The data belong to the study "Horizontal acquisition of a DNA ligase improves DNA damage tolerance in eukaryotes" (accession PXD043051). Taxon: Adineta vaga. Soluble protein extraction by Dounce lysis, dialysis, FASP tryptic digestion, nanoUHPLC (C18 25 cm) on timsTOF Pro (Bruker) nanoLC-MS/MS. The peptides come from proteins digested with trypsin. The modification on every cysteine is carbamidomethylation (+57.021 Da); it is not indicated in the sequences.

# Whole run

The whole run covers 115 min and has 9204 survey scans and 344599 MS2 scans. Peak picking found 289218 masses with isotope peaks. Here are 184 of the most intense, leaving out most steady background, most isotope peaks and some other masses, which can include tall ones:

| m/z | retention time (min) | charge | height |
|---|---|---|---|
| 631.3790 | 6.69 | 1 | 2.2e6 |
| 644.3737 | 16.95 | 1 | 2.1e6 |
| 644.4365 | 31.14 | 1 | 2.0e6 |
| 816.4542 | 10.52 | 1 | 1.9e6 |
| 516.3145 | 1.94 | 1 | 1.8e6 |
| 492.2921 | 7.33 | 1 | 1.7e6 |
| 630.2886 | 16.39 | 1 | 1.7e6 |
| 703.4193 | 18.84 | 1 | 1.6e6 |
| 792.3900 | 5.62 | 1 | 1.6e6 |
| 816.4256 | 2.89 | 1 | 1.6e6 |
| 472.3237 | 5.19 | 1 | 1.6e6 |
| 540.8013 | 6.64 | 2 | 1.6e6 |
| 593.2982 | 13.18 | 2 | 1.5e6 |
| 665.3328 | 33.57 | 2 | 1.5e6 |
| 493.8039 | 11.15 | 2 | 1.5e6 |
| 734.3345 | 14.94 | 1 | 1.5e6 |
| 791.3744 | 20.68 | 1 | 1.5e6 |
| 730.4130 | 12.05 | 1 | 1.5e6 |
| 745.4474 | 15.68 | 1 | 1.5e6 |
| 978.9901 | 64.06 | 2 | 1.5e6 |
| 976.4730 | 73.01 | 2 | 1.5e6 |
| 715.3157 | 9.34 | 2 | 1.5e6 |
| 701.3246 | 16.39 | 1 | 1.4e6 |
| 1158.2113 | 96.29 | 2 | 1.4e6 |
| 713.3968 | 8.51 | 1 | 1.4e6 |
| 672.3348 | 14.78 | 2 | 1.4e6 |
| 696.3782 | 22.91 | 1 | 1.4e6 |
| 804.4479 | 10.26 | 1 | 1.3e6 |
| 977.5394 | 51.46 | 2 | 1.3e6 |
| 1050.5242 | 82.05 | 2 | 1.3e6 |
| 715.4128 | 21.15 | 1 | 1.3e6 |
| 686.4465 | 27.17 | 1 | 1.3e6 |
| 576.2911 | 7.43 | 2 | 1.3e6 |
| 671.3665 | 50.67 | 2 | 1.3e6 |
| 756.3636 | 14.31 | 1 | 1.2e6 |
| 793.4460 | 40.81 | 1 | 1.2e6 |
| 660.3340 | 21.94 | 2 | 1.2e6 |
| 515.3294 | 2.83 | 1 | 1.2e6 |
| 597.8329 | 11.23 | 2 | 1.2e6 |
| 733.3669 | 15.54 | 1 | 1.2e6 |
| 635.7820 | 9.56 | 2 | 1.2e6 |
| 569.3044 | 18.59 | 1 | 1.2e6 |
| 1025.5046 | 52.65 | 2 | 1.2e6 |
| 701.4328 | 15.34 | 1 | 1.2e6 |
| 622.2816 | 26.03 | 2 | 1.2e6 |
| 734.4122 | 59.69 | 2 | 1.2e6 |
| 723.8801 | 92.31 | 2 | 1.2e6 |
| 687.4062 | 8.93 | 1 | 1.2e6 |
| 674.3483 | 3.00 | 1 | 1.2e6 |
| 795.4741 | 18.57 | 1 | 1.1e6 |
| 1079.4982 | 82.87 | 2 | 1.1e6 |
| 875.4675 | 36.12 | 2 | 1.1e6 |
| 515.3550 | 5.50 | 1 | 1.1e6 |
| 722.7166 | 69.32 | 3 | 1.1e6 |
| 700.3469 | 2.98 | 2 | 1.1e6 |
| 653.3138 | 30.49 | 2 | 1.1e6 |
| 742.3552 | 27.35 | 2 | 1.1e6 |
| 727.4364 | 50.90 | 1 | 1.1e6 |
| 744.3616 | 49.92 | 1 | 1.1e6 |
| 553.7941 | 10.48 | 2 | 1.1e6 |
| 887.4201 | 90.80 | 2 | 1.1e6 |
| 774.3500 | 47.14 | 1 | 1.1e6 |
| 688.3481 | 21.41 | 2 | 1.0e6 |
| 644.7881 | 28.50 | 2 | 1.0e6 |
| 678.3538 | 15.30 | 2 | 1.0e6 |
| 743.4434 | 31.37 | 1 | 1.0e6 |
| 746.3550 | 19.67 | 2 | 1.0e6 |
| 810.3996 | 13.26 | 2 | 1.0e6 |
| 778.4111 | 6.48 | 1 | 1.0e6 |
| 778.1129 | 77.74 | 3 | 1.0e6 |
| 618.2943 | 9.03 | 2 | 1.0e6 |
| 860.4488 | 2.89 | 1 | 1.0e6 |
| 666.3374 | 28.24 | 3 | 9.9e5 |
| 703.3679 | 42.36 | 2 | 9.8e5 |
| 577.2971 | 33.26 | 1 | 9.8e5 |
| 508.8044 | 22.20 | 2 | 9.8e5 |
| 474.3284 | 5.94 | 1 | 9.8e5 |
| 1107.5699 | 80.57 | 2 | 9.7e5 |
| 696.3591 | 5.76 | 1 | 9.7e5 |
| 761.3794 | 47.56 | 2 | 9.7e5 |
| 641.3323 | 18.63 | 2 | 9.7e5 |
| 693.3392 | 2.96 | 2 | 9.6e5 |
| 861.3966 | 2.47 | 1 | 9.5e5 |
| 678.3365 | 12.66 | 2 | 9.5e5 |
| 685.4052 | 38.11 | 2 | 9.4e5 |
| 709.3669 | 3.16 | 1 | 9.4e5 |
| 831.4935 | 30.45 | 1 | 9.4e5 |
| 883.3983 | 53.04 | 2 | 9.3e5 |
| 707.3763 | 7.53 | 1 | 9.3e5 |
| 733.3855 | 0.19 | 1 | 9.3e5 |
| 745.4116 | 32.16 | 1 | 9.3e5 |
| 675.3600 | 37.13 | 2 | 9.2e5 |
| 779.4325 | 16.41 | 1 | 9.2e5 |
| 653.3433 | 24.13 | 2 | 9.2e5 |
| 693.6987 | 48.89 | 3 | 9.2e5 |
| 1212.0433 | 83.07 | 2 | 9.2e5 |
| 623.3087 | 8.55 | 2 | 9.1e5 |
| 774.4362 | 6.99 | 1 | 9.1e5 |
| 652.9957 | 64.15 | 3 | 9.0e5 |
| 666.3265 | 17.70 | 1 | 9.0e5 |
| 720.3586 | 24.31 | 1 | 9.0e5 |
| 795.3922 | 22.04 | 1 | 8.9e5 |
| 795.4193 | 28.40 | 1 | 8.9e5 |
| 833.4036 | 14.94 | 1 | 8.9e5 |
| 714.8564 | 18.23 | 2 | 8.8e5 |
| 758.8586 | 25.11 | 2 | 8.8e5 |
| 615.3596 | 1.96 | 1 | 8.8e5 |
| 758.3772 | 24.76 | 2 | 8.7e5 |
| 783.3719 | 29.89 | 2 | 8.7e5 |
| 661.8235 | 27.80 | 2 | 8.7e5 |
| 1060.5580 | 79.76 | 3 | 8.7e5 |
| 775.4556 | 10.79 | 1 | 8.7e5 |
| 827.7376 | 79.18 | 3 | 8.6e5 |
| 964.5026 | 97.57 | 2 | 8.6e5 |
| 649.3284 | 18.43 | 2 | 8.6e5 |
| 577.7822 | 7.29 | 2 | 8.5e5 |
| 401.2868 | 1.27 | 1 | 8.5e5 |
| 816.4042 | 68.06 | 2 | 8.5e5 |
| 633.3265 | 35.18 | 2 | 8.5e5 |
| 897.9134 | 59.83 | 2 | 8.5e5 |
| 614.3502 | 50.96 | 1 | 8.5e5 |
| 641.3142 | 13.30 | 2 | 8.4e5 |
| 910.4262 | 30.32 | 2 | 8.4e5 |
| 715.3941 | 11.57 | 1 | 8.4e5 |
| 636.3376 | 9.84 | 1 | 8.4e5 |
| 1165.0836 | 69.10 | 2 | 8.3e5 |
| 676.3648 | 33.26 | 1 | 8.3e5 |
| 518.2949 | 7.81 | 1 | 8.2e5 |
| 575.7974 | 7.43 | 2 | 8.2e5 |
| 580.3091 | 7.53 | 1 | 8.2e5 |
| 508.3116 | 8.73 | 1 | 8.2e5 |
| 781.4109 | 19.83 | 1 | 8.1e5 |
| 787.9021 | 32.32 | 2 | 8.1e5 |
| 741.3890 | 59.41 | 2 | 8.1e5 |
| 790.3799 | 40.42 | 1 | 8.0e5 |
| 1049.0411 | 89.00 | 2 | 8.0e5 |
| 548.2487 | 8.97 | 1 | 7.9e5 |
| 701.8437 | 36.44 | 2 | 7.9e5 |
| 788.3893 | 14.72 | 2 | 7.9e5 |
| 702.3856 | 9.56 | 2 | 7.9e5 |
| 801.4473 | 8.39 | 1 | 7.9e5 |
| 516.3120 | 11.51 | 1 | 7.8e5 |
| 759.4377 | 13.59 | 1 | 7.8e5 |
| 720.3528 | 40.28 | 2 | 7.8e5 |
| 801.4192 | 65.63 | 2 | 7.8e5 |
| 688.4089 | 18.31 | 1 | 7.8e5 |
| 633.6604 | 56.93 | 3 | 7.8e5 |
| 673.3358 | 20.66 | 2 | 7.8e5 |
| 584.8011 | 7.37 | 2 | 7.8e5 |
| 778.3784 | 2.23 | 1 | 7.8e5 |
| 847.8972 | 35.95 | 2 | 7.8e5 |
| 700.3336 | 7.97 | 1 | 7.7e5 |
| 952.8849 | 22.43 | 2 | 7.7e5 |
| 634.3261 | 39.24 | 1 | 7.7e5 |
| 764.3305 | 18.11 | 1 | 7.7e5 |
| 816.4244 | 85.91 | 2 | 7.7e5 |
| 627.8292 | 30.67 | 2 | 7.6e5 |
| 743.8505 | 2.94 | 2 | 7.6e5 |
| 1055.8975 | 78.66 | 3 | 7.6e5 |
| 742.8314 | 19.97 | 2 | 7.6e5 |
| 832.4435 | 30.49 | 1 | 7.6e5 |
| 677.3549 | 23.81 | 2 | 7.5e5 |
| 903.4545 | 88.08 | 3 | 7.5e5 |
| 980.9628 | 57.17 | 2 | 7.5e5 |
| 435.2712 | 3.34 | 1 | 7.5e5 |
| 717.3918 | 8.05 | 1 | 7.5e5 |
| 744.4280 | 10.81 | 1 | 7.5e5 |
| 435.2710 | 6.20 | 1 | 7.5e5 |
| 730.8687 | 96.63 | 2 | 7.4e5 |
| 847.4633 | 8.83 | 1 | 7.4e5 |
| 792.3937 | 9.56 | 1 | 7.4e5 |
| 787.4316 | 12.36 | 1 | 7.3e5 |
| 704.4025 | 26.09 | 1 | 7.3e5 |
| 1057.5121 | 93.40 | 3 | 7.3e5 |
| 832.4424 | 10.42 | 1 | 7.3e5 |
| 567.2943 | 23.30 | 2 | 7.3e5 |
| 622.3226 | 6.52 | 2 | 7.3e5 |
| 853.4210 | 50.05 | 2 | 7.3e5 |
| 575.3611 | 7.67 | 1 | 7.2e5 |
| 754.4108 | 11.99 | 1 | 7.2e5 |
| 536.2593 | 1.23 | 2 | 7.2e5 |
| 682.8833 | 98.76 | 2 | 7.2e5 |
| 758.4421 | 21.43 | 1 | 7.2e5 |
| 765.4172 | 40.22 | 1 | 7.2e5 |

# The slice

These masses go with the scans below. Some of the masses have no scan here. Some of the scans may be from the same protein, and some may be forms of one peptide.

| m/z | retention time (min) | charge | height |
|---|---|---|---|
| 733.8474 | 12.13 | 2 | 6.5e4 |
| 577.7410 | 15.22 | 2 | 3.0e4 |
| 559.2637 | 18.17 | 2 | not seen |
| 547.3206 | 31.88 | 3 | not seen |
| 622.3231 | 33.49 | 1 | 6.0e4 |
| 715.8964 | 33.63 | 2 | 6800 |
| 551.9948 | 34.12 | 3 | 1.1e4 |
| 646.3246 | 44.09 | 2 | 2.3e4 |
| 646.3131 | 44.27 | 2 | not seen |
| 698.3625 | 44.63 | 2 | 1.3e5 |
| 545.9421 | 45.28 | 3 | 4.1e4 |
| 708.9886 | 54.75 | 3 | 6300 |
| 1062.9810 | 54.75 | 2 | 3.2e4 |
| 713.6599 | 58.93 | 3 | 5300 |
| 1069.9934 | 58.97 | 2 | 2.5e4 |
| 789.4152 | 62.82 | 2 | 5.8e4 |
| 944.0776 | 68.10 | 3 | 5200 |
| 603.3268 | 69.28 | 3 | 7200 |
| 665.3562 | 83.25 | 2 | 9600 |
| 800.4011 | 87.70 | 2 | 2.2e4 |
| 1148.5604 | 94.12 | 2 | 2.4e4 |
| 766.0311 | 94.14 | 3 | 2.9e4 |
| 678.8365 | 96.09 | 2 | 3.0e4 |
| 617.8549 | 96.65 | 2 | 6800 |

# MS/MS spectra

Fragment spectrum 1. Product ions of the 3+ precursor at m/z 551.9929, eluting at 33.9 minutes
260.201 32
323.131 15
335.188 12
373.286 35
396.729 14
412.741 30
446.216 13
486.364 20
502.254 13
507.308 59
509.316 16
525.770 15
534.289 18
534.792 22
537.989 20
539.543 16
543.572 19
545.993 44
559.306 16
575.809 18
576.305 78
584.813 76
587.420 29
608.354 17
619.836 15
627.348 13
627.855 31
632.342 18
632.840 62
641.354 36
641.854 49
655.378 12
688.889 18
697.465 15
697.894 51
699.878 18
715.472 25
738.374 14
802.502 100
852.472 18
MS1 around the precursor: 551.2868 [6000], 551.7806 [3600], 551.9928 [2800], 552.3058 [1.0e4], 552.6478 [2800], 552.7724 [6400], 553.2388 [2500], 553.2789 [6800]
Labelled peaks:
- y2, 260.201
- y3, 373.286
- y4, 486.364
- b4, 507.308
- b9-NH3++, 525.770
- b9++, 534.289
- b9++ isotope, 534.792
- precursor-H2O+++, 545.993
- b10-H2O++, 575.809
- b10-NH3++, 576.305
- b10++, 584.813
- y5, 587.420
- b11-H2O++, 632.342
- b11-NH3++, 632.840
- b11++, 641.354
- b11++ isotope, 641.854
- b12-H2O++, 688.889
- y6-H2O, 697.465
- b12++, 697.894
- y6, 715.472
- y7, 802.502
- b7, 852.472
Proposed peptide: LHNK[Methyl]PTFSQTILLK
Probability correct: 45%
Next best: LHNK[Methyl]PTFSQTLLLK (prob. 45%); another sequence or form (prob. 10%)
The I/L forms fit the peaks equally well.

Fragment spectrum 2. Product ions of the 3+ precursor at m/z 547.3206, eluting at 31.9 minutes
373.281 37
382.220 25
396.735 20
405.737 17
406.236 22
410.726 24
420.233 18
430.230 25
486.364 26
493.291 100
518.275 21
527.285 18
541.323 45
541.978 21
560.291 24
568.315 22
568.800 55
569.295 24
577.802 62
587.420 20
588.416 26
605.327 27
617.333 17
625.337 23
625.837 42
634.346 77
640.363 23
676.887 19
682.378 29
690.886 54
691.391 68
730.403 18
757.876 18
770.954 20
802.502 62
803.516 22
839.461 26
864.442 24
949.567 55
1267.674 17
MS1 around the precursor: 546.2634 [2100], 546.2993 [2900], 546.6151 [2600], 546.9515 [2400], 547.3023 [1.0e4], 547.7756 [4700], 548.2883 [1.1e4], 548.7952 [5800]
Labelled peaks:
- y3, 373.281
- b7-H2O++, 410.726
- internal SQTI, 430.230
- y4, 486.364
- b4, 493.291
- b9-H2O++, 518.275
- b9++, 527.285
- precursor-H2O+++, 541.323
- b10-H2O++, 568.800
- b10-NH3++, 569.295
- b10++, 577.802
- y5, 587.420
- b11-H2O++, 625.337
- b11-NH3++, 625.837
- b11++, 634.346
- b12-NH3++, 682.378
- b12++, 690.886
- b6, 691.391
- y7, 802.502
- y8, 949.567
- b11, 1267.674
Proposed peptide: LHNKPTFSQTILLK
Probability correct: 60%
Next best: LHNKPTFSQTLLLK (prob. 30%)
The I/L forms fit the peaks equally well.

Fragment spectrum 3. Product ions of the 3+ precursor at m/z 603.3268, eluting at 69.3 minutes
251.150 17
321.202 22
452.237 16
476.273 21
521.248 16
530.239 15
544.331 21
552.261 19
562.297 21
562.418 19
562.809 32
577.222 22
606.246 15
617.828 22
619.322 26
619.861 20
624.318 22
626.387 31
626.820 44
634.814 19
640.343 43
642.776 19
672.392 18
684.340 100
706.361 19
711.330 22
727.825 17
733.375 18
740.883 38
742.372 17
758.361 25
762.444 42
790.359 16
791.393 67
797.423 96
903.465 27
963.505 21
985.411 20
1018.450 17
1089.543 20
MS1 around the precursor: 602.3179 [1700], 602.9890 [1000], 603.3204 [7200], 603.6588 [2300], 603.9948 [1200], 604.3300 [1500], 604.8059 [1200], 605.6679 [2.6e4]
Labelled peaks:
- y9++, 562.297
- y10-H2O++, 617.828
- y10++, 626.820
- y11++, 684.340
- y12++, 740.883
- y6, 762.444
- y13++, 797.423
Proposed peptide: TILLDEFDVHSHLLR
Probability correct: 90%

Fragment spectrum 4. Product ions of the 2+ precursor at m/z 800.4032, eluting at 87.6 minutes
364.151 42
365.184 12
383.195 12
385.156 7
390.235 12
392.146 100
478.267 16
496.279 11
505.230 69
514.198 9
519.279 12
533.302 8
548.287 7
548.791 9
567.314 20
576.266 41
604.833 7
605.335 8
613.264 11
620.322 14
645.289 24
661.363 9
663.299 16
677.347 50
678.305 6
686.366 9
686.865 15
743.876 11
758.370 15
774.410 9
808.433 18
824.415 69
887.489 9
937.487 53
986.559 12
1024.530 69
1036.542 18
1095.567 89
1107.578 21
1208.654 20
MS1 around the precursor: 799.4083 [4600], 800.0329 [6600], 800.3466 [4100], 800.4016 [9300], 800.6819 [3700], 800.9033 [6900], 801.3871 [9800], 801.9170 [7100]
Labelled peaks:
- a3, 364.151
- y3, 390.235
- b3, 392.146
- b4, 505.230
- y4, 519.279
- y10++, 548.287
- y10++ isotope, 548.791
- b5, 576.266
- y11++, 604.833
- y11++ isotope, 605.335
- y5, 620.322
- b6-H2O, 645.289
- b6, 663.299
- y6, 677.347
- y12++, 686.366
- y13++, 743.876
- b7-H2O, 758.370
- y7, 824.415
- y9, 1024.530
- y10, 1095.567
- y11, 1208.654
Proposed peptide: [Acetyl]-ADYLASIFGTEKDK
Probability correct: 99%

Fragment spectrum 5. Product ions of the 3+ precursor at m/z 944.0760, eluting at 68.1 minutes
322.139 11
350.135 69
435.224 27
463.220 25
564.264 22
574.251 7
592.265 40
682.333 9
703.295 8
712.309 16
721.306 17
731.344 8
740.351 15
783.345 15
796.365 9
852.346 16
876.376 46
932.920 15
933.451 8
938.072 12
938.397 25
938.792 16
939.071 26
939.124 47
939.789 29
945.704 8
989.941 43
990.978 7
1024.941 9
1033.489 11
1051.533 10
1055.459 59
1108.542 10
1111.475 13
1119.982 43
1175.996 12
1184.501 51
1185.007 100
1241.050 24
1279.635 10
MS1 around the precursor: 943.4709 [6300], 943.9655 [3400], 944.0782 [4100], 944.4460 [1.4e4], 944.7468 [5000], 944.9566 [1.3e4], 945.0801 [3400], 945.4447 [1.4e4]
Labelled peaks:
- a3, 322.139
- b3, 350.135
- a4, 435.224
- b4, 463.220
- a5, 564.264
- b5-H2O, 574.251
- b5, 592.265
- b6-H2O, 703.295
- y6, 712.309
- b6, 721.306
- y7, 783.345
- y14++, 796.365
- b7, 852.346
- y15++, 876.376
- y16++, 932.920
- precursor-H2O+++, 938.072
- precursor-NH3+++, 938.397
- y17++, 989.941
- y9, 1033.489
- y18++, 1055.459
- y19-NH3++, 1111.475
- y19++, 1119.982
- y20-NH3++, 1175.996
- y20++, 1184.501
- y20++ isotope, 1185.007
- y21++, 1241.050
Proposed peptide: YGEIEEMNICDNLSEHLAGNCYAK
Probability correct: 90%

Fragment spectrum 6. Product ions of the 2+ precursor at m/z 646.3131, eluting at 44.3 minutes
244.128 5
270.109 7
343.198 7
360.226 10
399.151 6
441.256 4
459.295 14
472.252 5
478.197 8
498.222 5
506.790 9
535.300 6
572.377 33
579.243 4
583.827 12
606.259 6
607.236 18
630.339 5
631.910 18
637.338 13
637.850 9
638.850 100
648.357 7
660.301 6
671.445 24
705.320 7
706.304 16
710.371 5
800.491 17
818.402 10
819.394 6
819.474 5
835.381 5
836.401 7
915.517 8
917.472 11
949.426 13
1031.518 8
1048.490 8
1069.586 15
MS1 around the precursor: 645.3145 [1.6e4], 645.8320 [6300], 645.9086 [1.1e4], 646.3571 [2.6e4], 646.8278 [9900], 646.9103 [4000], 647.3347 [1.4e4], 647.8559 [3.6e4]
Labelled peaks:
- b2, 244.128
- b3, 343.198
- y3, 441.256
- y6, 835.381
- y7, 949.426
- y8, 1048.490
Proposed peptide: DKVNCSFFFK
Probability correct: 90%

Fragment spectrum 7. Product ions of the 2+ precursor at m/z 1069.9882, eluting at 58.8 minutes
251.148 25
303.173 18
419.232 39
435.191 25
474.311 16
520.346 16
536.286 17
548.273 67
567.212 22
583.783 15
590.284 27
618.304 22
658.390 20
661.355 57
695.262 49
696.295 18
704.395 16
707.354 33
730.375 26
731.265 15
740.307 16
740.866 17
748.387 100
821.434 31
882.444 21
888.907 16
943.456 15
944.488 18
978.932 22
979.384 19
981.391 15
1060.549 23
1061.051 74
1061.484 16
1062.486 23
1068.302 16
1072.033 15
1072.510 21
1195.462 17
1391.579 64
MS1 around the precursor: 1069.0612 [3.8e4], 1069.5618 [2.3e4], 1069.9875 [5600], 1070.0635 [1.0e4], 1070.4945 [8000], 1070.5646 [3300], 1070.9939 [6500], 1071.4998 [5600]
Labelled peaks:
- b4, 419.232
- b5, 548.273
- b6, 661.355
- y5, 695.262
- y11++, 696.295
- b7-H2O, 730.375
- b7, 748.387
- y7, 979.384
- precursor-NH3++, 1061.484
- y9, 1195.462
- y11, 1391.579
Proposed peptide: AIYAELSPVTDFHEACCR
Probability correct: 90%

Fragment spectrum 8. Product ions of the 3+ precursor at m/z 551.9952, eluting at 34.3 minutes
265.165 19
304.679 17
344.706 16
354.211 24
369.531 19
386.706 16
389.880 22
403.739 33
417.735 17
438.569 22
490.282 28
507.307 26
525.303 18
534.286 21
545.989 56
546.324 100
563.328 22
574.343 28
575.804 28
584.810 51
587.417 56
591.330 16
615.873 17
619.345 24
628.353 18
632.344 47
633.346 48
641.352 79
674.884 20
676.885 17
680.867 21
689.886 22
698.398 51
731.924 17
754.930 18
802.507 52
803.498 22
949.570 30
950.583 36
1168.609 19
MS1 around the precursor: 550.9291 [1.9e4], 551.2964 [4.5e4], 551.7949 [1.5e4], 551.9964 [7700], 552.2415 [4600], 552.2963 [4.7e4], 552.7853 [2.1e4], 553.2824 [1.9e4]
Labelled peaks:
- b7-H2O++, 417.735
- b4-NH3, 490.282
- b4, 507.307
- b9++, 534.286
- precursor-H2O+++, 545.989
- precursor-NH3+++, 546.324
- y10++, 574.343
- b10-H2O++, 575.804
- b10++, 584.810
- y5, 587.417
- b11-H2O++, 632.344
- b11++, 641.352
- y7, 802.507
- y8, 949.570
- b10, 1168.609
Proposed peptide: LHNK[Methyl]PTFSQTILLK
Probability correct: 15%
Next best: LHNK[Methyl]PTFSQTLLLK (prob. 15%); another sequence or form (prob. 70%)
The I/L forms fit the peaks equally well.

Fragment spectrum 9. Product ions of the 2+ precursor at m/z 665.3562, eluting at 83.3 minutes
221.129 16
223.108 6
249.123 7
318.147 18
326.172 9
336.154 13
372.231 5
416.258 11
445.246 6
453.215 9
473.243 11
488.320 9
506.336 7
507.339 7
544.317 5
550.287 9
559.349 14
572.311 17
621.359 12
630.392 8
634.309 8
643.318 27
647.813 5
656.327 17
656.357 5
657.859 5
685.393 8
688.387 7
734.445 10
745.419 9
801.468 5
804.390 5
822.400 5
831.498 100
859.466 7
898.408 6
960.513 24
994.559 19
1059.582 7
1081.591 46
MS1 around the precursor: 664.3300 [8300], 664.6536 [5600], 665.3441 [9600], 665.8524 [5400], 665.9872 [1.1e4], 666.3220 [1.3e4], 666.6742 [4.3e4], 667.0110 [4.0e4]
Labelled peaks:
- a2, 221.129
- b2, 249.123
- b3-H2O, 318.147
- internal PLD, 326.172
- b3, 336.154
- y7++, 416.258
- y4-H2O, 488.320
- y4, 506.336
- internal PLDFV, 572.311
- y5, 621.359
- precursor-H2O++, 656.357
- internal PLDFVL, 685.393
- y6, 734.445
- y7, 831.498
- y8, 994.559
- y9, 1081.591
Proposed peptide: TFSYPLDFVLK
Probability correct: 99%

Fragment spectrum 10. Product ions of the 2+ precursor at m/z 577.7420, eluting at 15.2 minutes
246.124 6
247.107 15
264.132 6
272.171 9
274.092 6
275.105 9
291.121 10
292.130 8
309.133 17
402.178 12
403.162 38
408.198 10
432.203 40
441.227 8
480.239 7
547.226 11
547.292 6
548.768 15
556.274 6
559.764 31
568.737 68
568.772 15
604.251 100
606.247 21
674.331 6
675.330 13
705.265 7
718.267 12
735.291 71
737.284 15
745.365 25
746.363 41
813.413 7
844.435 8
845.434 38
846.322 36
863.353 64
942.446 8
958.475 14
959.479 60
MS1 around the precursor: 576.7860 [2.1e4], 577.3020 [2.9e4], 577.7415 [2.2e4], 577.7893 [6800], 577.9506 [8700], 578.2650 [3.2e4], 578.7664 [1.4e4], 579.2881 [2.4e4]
Labelled peaks:
- a2, 264.132
- y2, 272.171
- b2-NH3, 275.105
- b2, 292.130
- b3-H2O, 402.178
- b3-NH3, 403.162
- y3, 432.203
- y4, 547.226
- precursor-H2O++, 568.737
- y5, 604.251
- b6-H2O, 705.265
- y6-NH3, 718.267
- y6, 735.291
- y7-NH3, 846.322
- y7, 863.353
Proposed peptide: QYQMGDCPR
Probability correct: 99%
Probably mixed in: GHNVAESPWR, 2+, precursor 576.78. Ions: b3 309.133, b4 408.198, y6 745.365, y7 844.435, y8 958.475

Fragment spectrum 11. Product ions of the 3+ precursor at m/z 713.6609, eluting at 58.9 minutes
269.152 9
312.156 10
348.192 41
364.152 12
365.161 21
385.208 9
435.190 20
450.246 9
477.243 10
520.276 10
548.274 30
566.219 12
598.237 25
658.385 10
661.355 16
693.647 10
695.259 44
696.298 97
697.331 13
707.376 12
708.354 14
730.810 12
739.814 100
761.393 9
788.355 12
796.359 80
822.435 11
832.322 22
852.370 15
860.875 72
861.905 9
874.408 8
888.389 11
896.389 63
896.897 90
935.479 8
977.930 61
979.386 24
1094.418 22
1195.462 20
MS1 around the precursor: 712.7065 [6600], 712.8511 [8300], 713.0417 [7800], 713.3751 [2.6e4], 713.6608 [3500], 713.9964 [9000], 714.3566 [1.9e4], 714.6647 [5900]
The same neutral mass as scan 7, at another charge and at about the same time. Shared peaks include that scan's b5, b6, y5, y7, y9 and y11++.
Labelled peaks:
- b3, 348.192
- internal YAE, 364.152
- internal SPVT, 385.208
- a5, 520.276
- b5, 548.274
- y4, 566.219
- y9++, 598.237
- b6, 661.355
- y5, 695.259
- y11++, 696.298
- internal PVTDFH, 697.331
- y12-H2O++, 730.810
- y12++, 739.814
- y13++, 796.359
- y6, 832.322
- y14-NH3++, 852.370
- y14++, 860.875
- y15++, 896.389
- y15++ isotope, 896.897
- y16++, 977.930
- y7, 979.386
- y8, 1094.418
- y9, 1195.462
Proposed peptide: AIYAELSPVTDFHEACCR
Probability correct: 99%

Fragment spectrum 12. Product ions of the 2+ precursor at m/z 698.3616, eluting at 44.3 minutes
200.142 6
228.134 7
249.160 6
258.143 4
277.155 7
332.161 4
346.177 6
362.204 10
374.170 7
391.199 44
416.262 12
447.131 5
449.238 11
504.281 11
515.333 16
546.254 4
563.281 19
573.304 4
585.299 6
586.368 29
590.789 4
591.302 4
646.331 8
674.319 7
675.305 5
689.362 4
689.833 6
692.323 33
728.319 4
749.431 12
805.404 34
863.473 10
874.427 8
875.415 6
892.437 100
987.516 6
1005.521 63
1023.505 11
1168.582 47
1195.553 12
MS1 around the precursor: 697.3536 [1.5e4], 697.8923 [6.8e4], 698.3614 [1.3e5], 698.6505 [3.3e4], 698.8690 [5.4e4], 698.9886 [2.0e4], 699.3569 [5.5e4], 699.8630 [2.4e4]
Labelled peaks:
- a2, 200.142
- b2, 228.134
- internal LY-CO, 249.160
- y2-NH3, 258.143
- internal LY, 277.155
- y3, 362.204
- b3-NH3, 374.170
- b3, 391.199
- y4, 449.238
- b4, 504.281
- y5-NH3, 546.254
- y5, 563.281
- b5-H2O, 573.304
- y6-H2O, 674.319
- precursor-H2O++, 689.362
- y6, 692.323
- y7, 805.404
- y8-H2O, 874.427
- y8-NH3, 875.415
- y8, 892.437
- y9-H2O, 987.516
- y9, 1005.521
- y10, 1168.582
Proposed peptide: NLYLSLENSSQK
Probability correct: 99%
Probably mixed in: SLGDCNYAVQLR, 2+, precursor 698.34. Ions: y3 416.262, y4 515.333, y5 586.368, y6 749.431, y7 863.473, y8 1023.505, y10 1195.553

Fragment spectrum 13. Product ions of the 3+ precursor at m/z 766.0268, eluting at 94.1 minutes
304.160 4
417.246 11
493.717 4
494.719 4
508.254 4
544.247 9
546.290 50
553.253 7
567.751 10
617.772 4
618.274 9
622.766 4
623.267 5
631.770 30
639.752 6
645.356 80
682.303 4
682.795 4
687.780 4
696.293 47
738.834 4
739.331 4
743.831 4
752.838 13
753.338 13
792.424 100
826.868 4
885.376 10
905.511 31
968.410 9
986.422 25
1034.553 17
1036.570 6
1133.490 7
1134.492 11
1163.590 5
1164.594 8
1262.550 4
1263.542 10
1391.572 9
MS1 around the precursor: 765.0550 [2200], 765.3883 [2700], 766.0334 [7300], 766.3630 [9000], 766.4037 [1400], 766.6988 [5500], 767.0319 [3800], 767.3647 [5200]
Labelled peaks:
- y2, 304.160
- y3, 417.246
- b8++, 493.717
- b4, 508.254
- y4, 546.290
- b10-H2O++, 622.766
- b10-H2O++ isotope, 623.267
- b10++, 631.770
- y5, 645.356
- b11-NH3++, 687.780
- b11++, 696.293
- b12-H2O++, 743.831
- b12++, 752.838
- b12++ isotope, 753.338
- y6, 792.424
- b7, 885.376
- y7, 905.511
- b8-H2O, 968.410
- b8, 986.422
- y8, 1034.553
- b9, 1133.490
- y9, 1163.590
- b11, 1391.572
Proposed peptide: IQEHFDDTFEELFVELER
Probability correct: 99%

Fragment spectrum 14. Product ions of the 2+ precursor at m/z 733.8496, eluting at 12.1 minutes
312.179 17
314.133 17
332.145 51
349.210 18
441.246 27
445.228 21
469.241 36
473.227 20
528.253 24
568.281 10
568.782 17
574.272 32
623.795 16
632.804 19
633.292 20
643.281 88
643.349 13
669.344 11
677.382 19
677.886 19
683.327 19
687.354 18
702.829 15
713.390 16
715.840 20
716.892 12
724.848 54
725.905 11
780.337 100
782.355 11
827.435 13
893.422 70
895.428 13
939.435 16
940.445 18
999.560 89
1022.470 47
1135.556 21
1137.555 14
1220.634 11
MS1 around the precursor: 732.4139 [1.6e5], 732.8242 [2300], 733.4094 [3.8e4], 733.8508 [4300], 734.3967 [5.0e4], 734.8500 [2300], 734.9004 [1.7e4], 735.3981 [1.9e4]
Labelled peaks: none made
Proposed peptide: none found

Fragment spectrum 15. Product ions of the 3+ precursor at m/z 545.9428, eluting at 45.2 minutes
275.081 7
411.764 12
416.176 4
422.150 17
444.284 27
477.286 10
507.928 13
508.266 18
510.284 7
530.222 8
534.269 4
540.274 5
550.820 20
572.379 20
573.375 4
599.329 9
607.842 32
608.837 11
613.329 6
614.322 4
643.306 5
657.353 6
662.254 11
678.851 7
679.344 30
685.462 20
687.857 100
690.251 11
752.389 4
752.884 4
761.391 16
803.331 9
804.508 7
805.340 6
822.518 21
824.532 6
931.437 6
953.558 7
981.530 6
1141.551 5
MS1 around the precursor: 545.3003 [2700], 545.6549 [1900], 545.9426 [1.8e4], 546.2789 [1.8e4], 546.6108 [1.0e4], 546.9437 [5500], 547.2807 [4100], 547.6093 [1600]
Labelled peaks:
- internal CN, 275.081
- y7++, 411.764
- internal FMH, 416.176
- b4, 422.150
- y4, 444.284
- y8++, 477.286
- y12+++, 507.928
- y12+++ isotope, 508.266
- internal MHLK, 510.284
- internal NFMH, 530.222
- precursor-NH3+++, 540.274
- y9++, 550.820
- y5, 572.379
- y10-NH3++, 599.329
- y10++, 607.842
- y11-H2O++, 678.851
- y11-NH3++, 679.344
- y6, 685.462
- y11++, 687.857
- y12-H2O++, 752.389
- y12-NH3++, 752.884
- y12++, 761.391
- y7-H2O, 804.508
- y7, 822.518
- y8, 953.558
Proposed peptide: GGFCNFMHLKPISK
Probability correct: 99%

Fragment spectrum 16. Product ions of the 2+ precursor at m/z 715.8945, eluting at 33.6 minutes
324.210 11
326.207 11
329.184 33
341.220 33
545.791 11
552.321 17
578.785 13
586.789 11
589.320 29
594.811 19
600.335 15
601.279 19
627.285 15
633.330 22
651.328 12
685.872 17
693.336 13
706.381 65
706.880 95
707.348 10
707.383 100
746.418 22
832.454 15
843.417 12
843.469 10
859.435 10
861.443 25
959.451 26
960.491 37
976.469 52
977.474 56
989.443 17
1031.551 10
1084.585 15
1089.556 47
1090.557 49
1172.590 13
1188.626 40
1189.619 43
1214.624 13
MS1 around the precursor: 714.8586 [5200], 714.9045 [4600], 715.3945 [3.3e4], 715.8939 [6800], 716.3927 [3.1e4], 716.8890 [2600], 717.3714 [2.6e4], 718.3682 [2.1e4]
Labelled peaks:
- b3-NH3, 326.207
- y3-H2O, 329.184
- y10-NH3++, 586.789
- y5, 589.320
- b5, 600.335
- precursor-H2O++, 706.880
- precursor-NH3++, 707.383
- y8, 960.491
- b9, 1084.585
- y10-NH3, 1172.590
Proposed peptide: KLTQEELLEEAK
Probability correct: 90%

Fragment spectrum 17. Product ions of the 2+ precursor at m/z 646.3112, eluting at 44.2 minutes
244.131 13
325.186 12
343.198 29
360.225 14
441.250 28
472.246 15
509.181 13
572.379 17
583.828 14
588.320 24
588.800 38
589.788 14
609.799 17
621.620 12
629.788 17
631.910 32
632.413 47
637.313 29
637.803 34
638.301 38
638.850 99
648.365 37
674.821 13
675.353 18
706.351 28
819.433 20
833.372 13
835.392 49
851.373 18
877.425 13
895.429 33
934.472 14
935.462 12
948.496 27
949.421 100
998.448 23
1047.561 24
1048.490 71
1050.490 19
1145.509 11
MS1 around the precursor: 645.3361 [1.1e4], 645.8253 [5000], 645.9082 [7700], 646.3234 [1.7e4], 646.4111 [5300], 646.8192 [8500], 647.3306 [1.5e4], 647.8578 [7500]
Same precursor as scan 6 and at about the same time. Recurring here: scan 6's b2, b3, y3, y6, y7 and y8.
Labelled peaks:
- b2, 244.131
- b3-H2O, 325.186
- b3, 343.198
- y3, 441.250
- internal NCSF, 509.181
- y4, 588.320
- y9++, 588.800
- precursor-H2O++, 637.313
- precursor-NH3++, 637.803
- precursor-NH3++ isotope, 638.301
- y5, 675.353
- b7-H2O, 833.372
- y6, 835.392
- b7, 851.373
- y7, 949.421
- b8, 998.448
- y8, 1048.490
- b9, 1145.509
Proposed peptide: DKVNCSFFFK
Probability correct: 99%

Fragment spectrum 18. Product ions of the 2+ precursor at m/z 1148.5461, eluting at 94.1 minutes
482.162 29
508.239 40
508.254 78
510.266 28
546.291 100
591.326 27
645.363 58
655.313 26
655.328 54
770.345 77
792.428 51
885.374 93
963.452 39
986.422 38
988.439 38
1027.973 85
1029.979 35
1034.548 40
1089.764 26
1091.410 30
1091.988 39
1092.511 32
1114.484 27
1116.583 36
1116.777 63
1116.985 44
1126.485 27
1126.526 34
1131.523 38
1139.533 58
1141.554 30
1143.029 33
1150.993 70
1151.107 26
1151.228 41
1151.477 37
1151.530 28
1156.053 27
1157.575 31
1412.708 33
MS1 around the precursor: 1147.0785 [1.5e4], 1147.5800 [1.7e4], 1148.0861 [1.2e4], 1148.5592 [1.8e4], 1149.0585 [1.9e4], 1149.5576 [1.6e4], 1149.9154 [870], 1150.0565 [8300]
The same neutral mass as scan 13, in a different charge state and at about the same time. The peaks in common include scan 13's b4, b7, b8, y4, y5, y6 and y8.
Labelled peaks:
- b4, 508.254
- y4, 546.291
- y5, 645.363
- b5, 655.313
- b6, 770.345
- y6, 792.428
- b7, 885.374
- y15++, 963.452
- b8, 986.422
- b16-NH3++, 988.439
- y16++, 1027.973
- y8, 1034.548
- y17++, 1091.988
- precursor-H2O++, 1139.533
Proposed peptide: IQEHFDDTFEELFVELER
Probability correct: 99%

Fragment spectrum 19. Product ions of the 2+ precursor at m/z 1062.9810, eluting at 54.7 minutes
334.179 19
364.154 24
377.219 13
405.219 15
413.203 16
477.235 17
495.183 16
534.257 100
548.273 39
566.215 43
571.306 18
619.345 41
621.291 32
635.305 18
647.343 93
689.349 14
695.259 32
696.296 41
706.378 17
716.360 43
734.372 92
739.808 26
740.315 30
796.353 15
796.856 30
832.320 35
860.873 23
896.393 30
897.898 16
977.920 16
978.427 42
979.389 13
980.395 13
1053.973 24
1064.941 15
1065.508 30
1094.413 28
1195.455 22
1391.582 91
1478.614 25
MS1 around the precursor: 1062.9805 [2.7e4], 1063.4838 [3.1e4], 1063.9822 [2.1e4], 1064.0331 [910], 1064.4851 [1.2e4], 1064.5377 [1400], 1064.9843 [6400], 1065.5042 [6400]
Labelled peaks:
- b3, 334.179
- a4, 377.219
- b4, 405.219
- internal PVTD, 413.203
- internal YAEL, 477.235
- y3, 495.183
- b5, 534.257
- y4, 566.215
- a6, 619.345
- b6, 647.343
- y5, 695.259
- y11++, 696.296
- a7, 706.378
- b7-H2O, 716.360
- b7, 734.372
- y12++, 739.808
- y12++ isotope, 740.315
- y13++, 796.353
- y6, 832.320
- y14++, 860.873
- y15++, 896.393
- y16++, 977.920
- y7, 979.389
- y7 isotope, 980.395
- precursor-H2O++, 1053.973
- y8, 1094.413
- y9, 1195.455
- y11, 1391.582
- y12, 1478.614
Proposed peptide: AVYAELSPVTDFHEACCR
Probability correct: 99%

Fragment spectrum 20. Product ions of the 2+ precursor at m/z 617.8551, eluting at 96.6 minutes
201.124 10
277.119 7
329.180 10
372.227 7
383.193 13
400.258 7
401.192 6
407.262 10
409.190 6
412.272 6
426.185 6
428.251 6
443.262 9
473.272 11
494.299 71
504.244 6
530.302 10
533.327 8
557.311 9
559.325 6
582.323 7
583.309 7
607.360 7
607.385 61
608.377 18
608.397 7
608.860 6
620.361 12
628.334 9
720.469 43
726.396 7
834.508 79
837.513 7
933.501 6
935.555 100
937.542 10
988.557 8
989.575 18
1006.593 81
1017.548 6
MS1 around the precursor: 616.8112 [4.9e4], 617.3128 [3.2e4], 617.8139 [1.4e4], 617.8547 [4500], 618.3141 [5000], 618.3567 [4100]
Labelled peaks:
- a2, 201.124
- internal TNL, 329.180
- b4-H2O, 383.193
- y3, 407.262
- internal NLLS, 428.251
- y4, 494.299
- y5, 607.385
- precursor-H2O++, 608.860
- b6, 628.334
- y6, 720.469
- y7, 834.508
- y8, 935.555
- y9-NH3, 989.575
- y9, 1006.593
Proposed peptide: DLATNLLSFLK
Probability correct: 99%

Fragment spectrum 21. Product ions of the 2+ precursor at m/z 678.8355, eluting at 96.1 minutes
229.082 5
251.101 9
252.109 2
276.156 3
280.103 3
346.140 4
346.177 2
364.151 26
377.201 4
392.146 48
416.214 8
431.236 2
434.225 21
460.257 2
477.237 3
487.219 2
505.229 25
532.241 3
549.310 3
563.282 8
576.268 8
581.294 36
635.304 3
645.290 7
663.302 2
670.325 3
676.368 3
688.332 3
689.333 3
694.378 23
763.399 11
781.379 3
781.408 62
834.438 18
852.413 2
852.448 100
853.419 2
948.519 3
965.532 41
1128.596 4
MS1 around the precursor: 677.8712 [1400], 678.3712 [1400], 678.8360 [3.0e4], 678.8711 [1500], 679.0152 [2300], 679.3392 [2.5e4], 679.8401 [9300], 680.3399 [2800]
Against scan 4, this peptide measures about 243.14 Da lighter. The peaks in common include that scan's b3, b4, b5 and b6. Moved by the same mass: scan 4's y7 to 581.294 (y5 here), y9 to 781.408 (y7 here), y10 to 852.448 (y8 here), y11 to 965.532 (y9 here).
Labelled peaks:
- b2, 229.082
- y2, 276.156
- a3, 364.151
- y3, 377.201
- b3, 392.146
- y4-H2O, 416.214
- y4, 434.225
- a4, 477.237
- b4-H2O, 487.219
- b4, 505.229
- y5-H2O, 563.282
- b5, 576.268
- y5, 581.294
- a6, 635.304
- b6-H2O, 645.290
- b6, 663.302
- precursor-NH3++, 670.325
- y6-H2O, 676.368
- y6, 694.378
- y7-H2O, 763.399
- y7, 781.408
- y8-H2O, 834.438
- y8, 852.448
- y9, 965.532
- y10, 1128.596
Proposed peptide: [Acetyl]-ADYLASIFGTEK
Probability correct: 99%

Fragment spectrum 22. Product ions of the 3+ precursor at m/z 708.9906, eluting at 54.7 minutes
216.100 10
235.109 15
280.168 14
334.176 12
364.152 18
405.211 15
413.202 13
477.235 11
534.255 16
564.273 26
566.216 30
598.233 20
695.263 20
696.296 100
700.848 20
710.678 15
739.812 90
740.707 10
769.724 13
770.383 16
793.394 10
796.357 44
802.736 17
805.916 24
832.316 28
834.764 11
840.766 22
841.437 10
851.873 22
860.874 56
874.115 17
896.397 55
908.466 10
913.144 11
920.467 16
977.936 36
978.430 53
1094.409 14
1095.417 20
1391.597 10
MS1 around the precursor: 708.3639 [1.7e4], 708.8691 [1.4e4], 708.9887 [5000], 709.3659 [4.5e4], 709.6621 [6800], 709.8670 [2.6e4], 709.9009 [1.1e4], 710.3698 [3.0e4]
The same neutral mass as scan 19, at another charge and at about the same time. Recurring here: that scan's y8, y11, y11++, y12++, y13++, y14++, y15++ and y16++.
Labelled peaks:
- internal YA, 235.109
- b3, 334.176
- internal YAE, 364.152
- b4, 405.211
- internal PVTD, 413.202
- internal YAEL, 477.235
- b5, 534.255
- y4, 566.216
- y9++, 598.233
- y5, 695.263
- y11++, 696.296
- y12++, 739.812
- y13++, 796.357
- y6, 832.316
- y14-H2O++, 851.873
- y14++, 860.874
- y15++, 896.397
- y16++, 977.936
- y16++ isotope, 978.430
- y8, 1094.409
- y8 isotope, 1095.417
- y11, 1391.597
Proposed peptide: AVYAELSPVTDFHEACCR
Probability correct: 99%

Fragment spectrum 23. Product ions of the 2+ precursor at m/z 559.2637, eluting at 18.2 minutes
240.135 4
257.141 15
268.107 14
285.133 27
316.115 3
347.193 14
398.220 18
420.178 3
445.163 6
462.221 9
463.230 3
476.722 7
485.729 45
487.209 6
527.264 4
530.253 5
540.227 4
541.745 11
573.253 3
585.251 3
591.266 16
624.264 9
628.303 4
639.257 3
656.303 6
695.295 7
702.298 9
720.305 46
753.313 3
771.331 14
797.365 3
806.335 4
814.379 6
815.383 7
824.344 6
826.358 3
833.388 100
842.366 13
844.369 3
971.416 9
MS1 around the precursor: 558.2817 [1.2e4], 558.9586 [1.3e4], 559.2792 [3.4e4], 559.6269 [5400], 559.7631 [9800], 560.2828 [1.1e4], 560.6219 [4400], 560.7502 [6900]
Labelled peaks:
- a2, 257.141
- b2, 285.133
- internal EDA, 316.115
- y3, 347.193
- b3, 398.220
- y4, 462.221
- y8-H2O++, 476.722
- y8++, 485.729
- b4, 527.264
- y5-H2O, 573.253
- y5, 591.266
- b5, 656.303
- y6-H2O, 702.298
- y6, 720.305
- b6-H2O, 753.313
- b6, 771.331
- a7, 814.379
- y7-H2O, 815.383
- y7, 833.388
- b7, 842.366
- b8, 971.416
Proposed peptide: FHLEEDAEK
Probability correct: 99%

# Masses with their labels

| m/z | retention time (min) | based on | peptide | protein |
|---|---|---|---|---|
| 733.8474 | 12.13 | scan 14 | no label | - |
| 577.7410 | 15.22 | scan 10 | QYQMGDCPR | Uncharacterized protein (A0A815GTU3) |
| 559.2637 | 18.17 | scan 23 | FHLEEDAEK | a variant or close relative of Uncharacterized protein (A0A815GTU3) |
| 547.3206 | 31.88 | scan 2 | LHNKPTFSQTILLK (I or L uncertain) | Uncharacterized protein (A0A815GTU3) |
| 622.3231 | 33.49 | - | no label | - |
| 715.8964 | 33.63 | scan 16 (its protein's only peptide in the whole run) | KLTQEELLEEAK | Vacuolar protein sorting-associated protein 72 homolog (A0A813Y015) (rests on one peptide) |
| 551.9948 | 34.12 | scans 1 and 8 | LHNK[Methyl]PTFSQTILLK (I or L uncertain) | Uncharacterized protein (A0A815GTU3) |
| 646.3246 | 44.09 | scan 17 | DKVNCSFFFK | Uncharacterized protein (A0A815GTU3) |
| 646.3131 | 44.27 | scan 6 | DKVNCSFFFK | Uncharacterized protein (A0A815GTU3) |
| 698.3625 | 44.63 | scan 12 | NLYLSLENSSQK | Uncharacterized protein (A0A815GTU3) |
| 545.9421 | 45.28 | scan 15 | GGFCNFMHLKPISK | Uncharacterized protein (A0A815GTU3) |
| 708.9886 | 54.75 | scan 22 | AVYAELSPVTDFHEACCR | a variant or close relative of Uncharacterized protein (A0A815GTU3) |
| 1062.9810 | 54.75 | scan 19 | AVYAELSPVTDFHEACCR | a variant or close relative of Uncharacterized protein (A0A815GTU3) |
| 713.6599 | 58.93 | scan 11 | AIYAELSPVTDFHEACCR | Uncharacterized protein (A0A815GTU3) |
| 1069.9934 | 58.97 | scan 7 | AIYAELSPVTDFHEACCR | Uncharacterized protein (A0A815GTU3) |
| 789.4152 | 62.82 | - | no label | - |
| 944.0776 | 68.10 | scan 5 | YGEIEEMNICDNLSEHLAGNCYAK | Uncharacterized protein (A0A815GTU3) |
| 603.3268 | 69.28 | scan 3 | TILLDEFDVHSHLLR | Calcineurin-like phosphoesterase domain-containing protein (A0A813X424) |
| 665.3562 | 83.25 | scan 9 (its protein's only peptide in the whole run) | TFSYPLDFVLK | Trafficking protein particle complex subunit (A0A815US81) (rests on one peptide) |
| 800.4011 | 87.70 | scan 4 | [Acetyl]-ADYLASIFGTEKDK | Uncharacterized protein (A0A815GTU3) |
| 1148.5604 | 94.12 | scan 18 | IQEHFDDTFEELFVELER | a variant or close relative of Uncharacterized protein (A0A815GTU3) |
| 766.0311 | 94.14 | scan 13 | IQEHFDDTFEELFVELER | a variant or close relative of Uncharacterized protein (A0A815GTU3) |
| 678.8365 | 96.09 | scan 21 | [Acetyl]-ADYLASIFGTEK | Uncharacterized protein (A0A815GTU3) |
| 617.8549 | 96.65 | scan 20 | DLATNLLSFLK | Calcineurin-like phosphoesterase domain-containing protein (A0A813X424) |

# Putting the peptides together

- Scans 1, 2, 4, 5, 6, 7, 10, 11, 12, 13, 15, 17, 18, 19, 21, 22 and 23: 12 peptides of Uncharacterized protein (EDS130_LOCUS29120, A0A815GTU3, Adineta ricciae) or of its close relatives. Scan 8 may belong here too.
- Scans 3 and 20: 2 peptides of Calcineurin-like phosphoesterase domain-containing protein (XAT740_LOCUS6084, A0A813X424, Adineta ricciae). These scans cover residues 109-123 and 327-337 of its 1472 residues.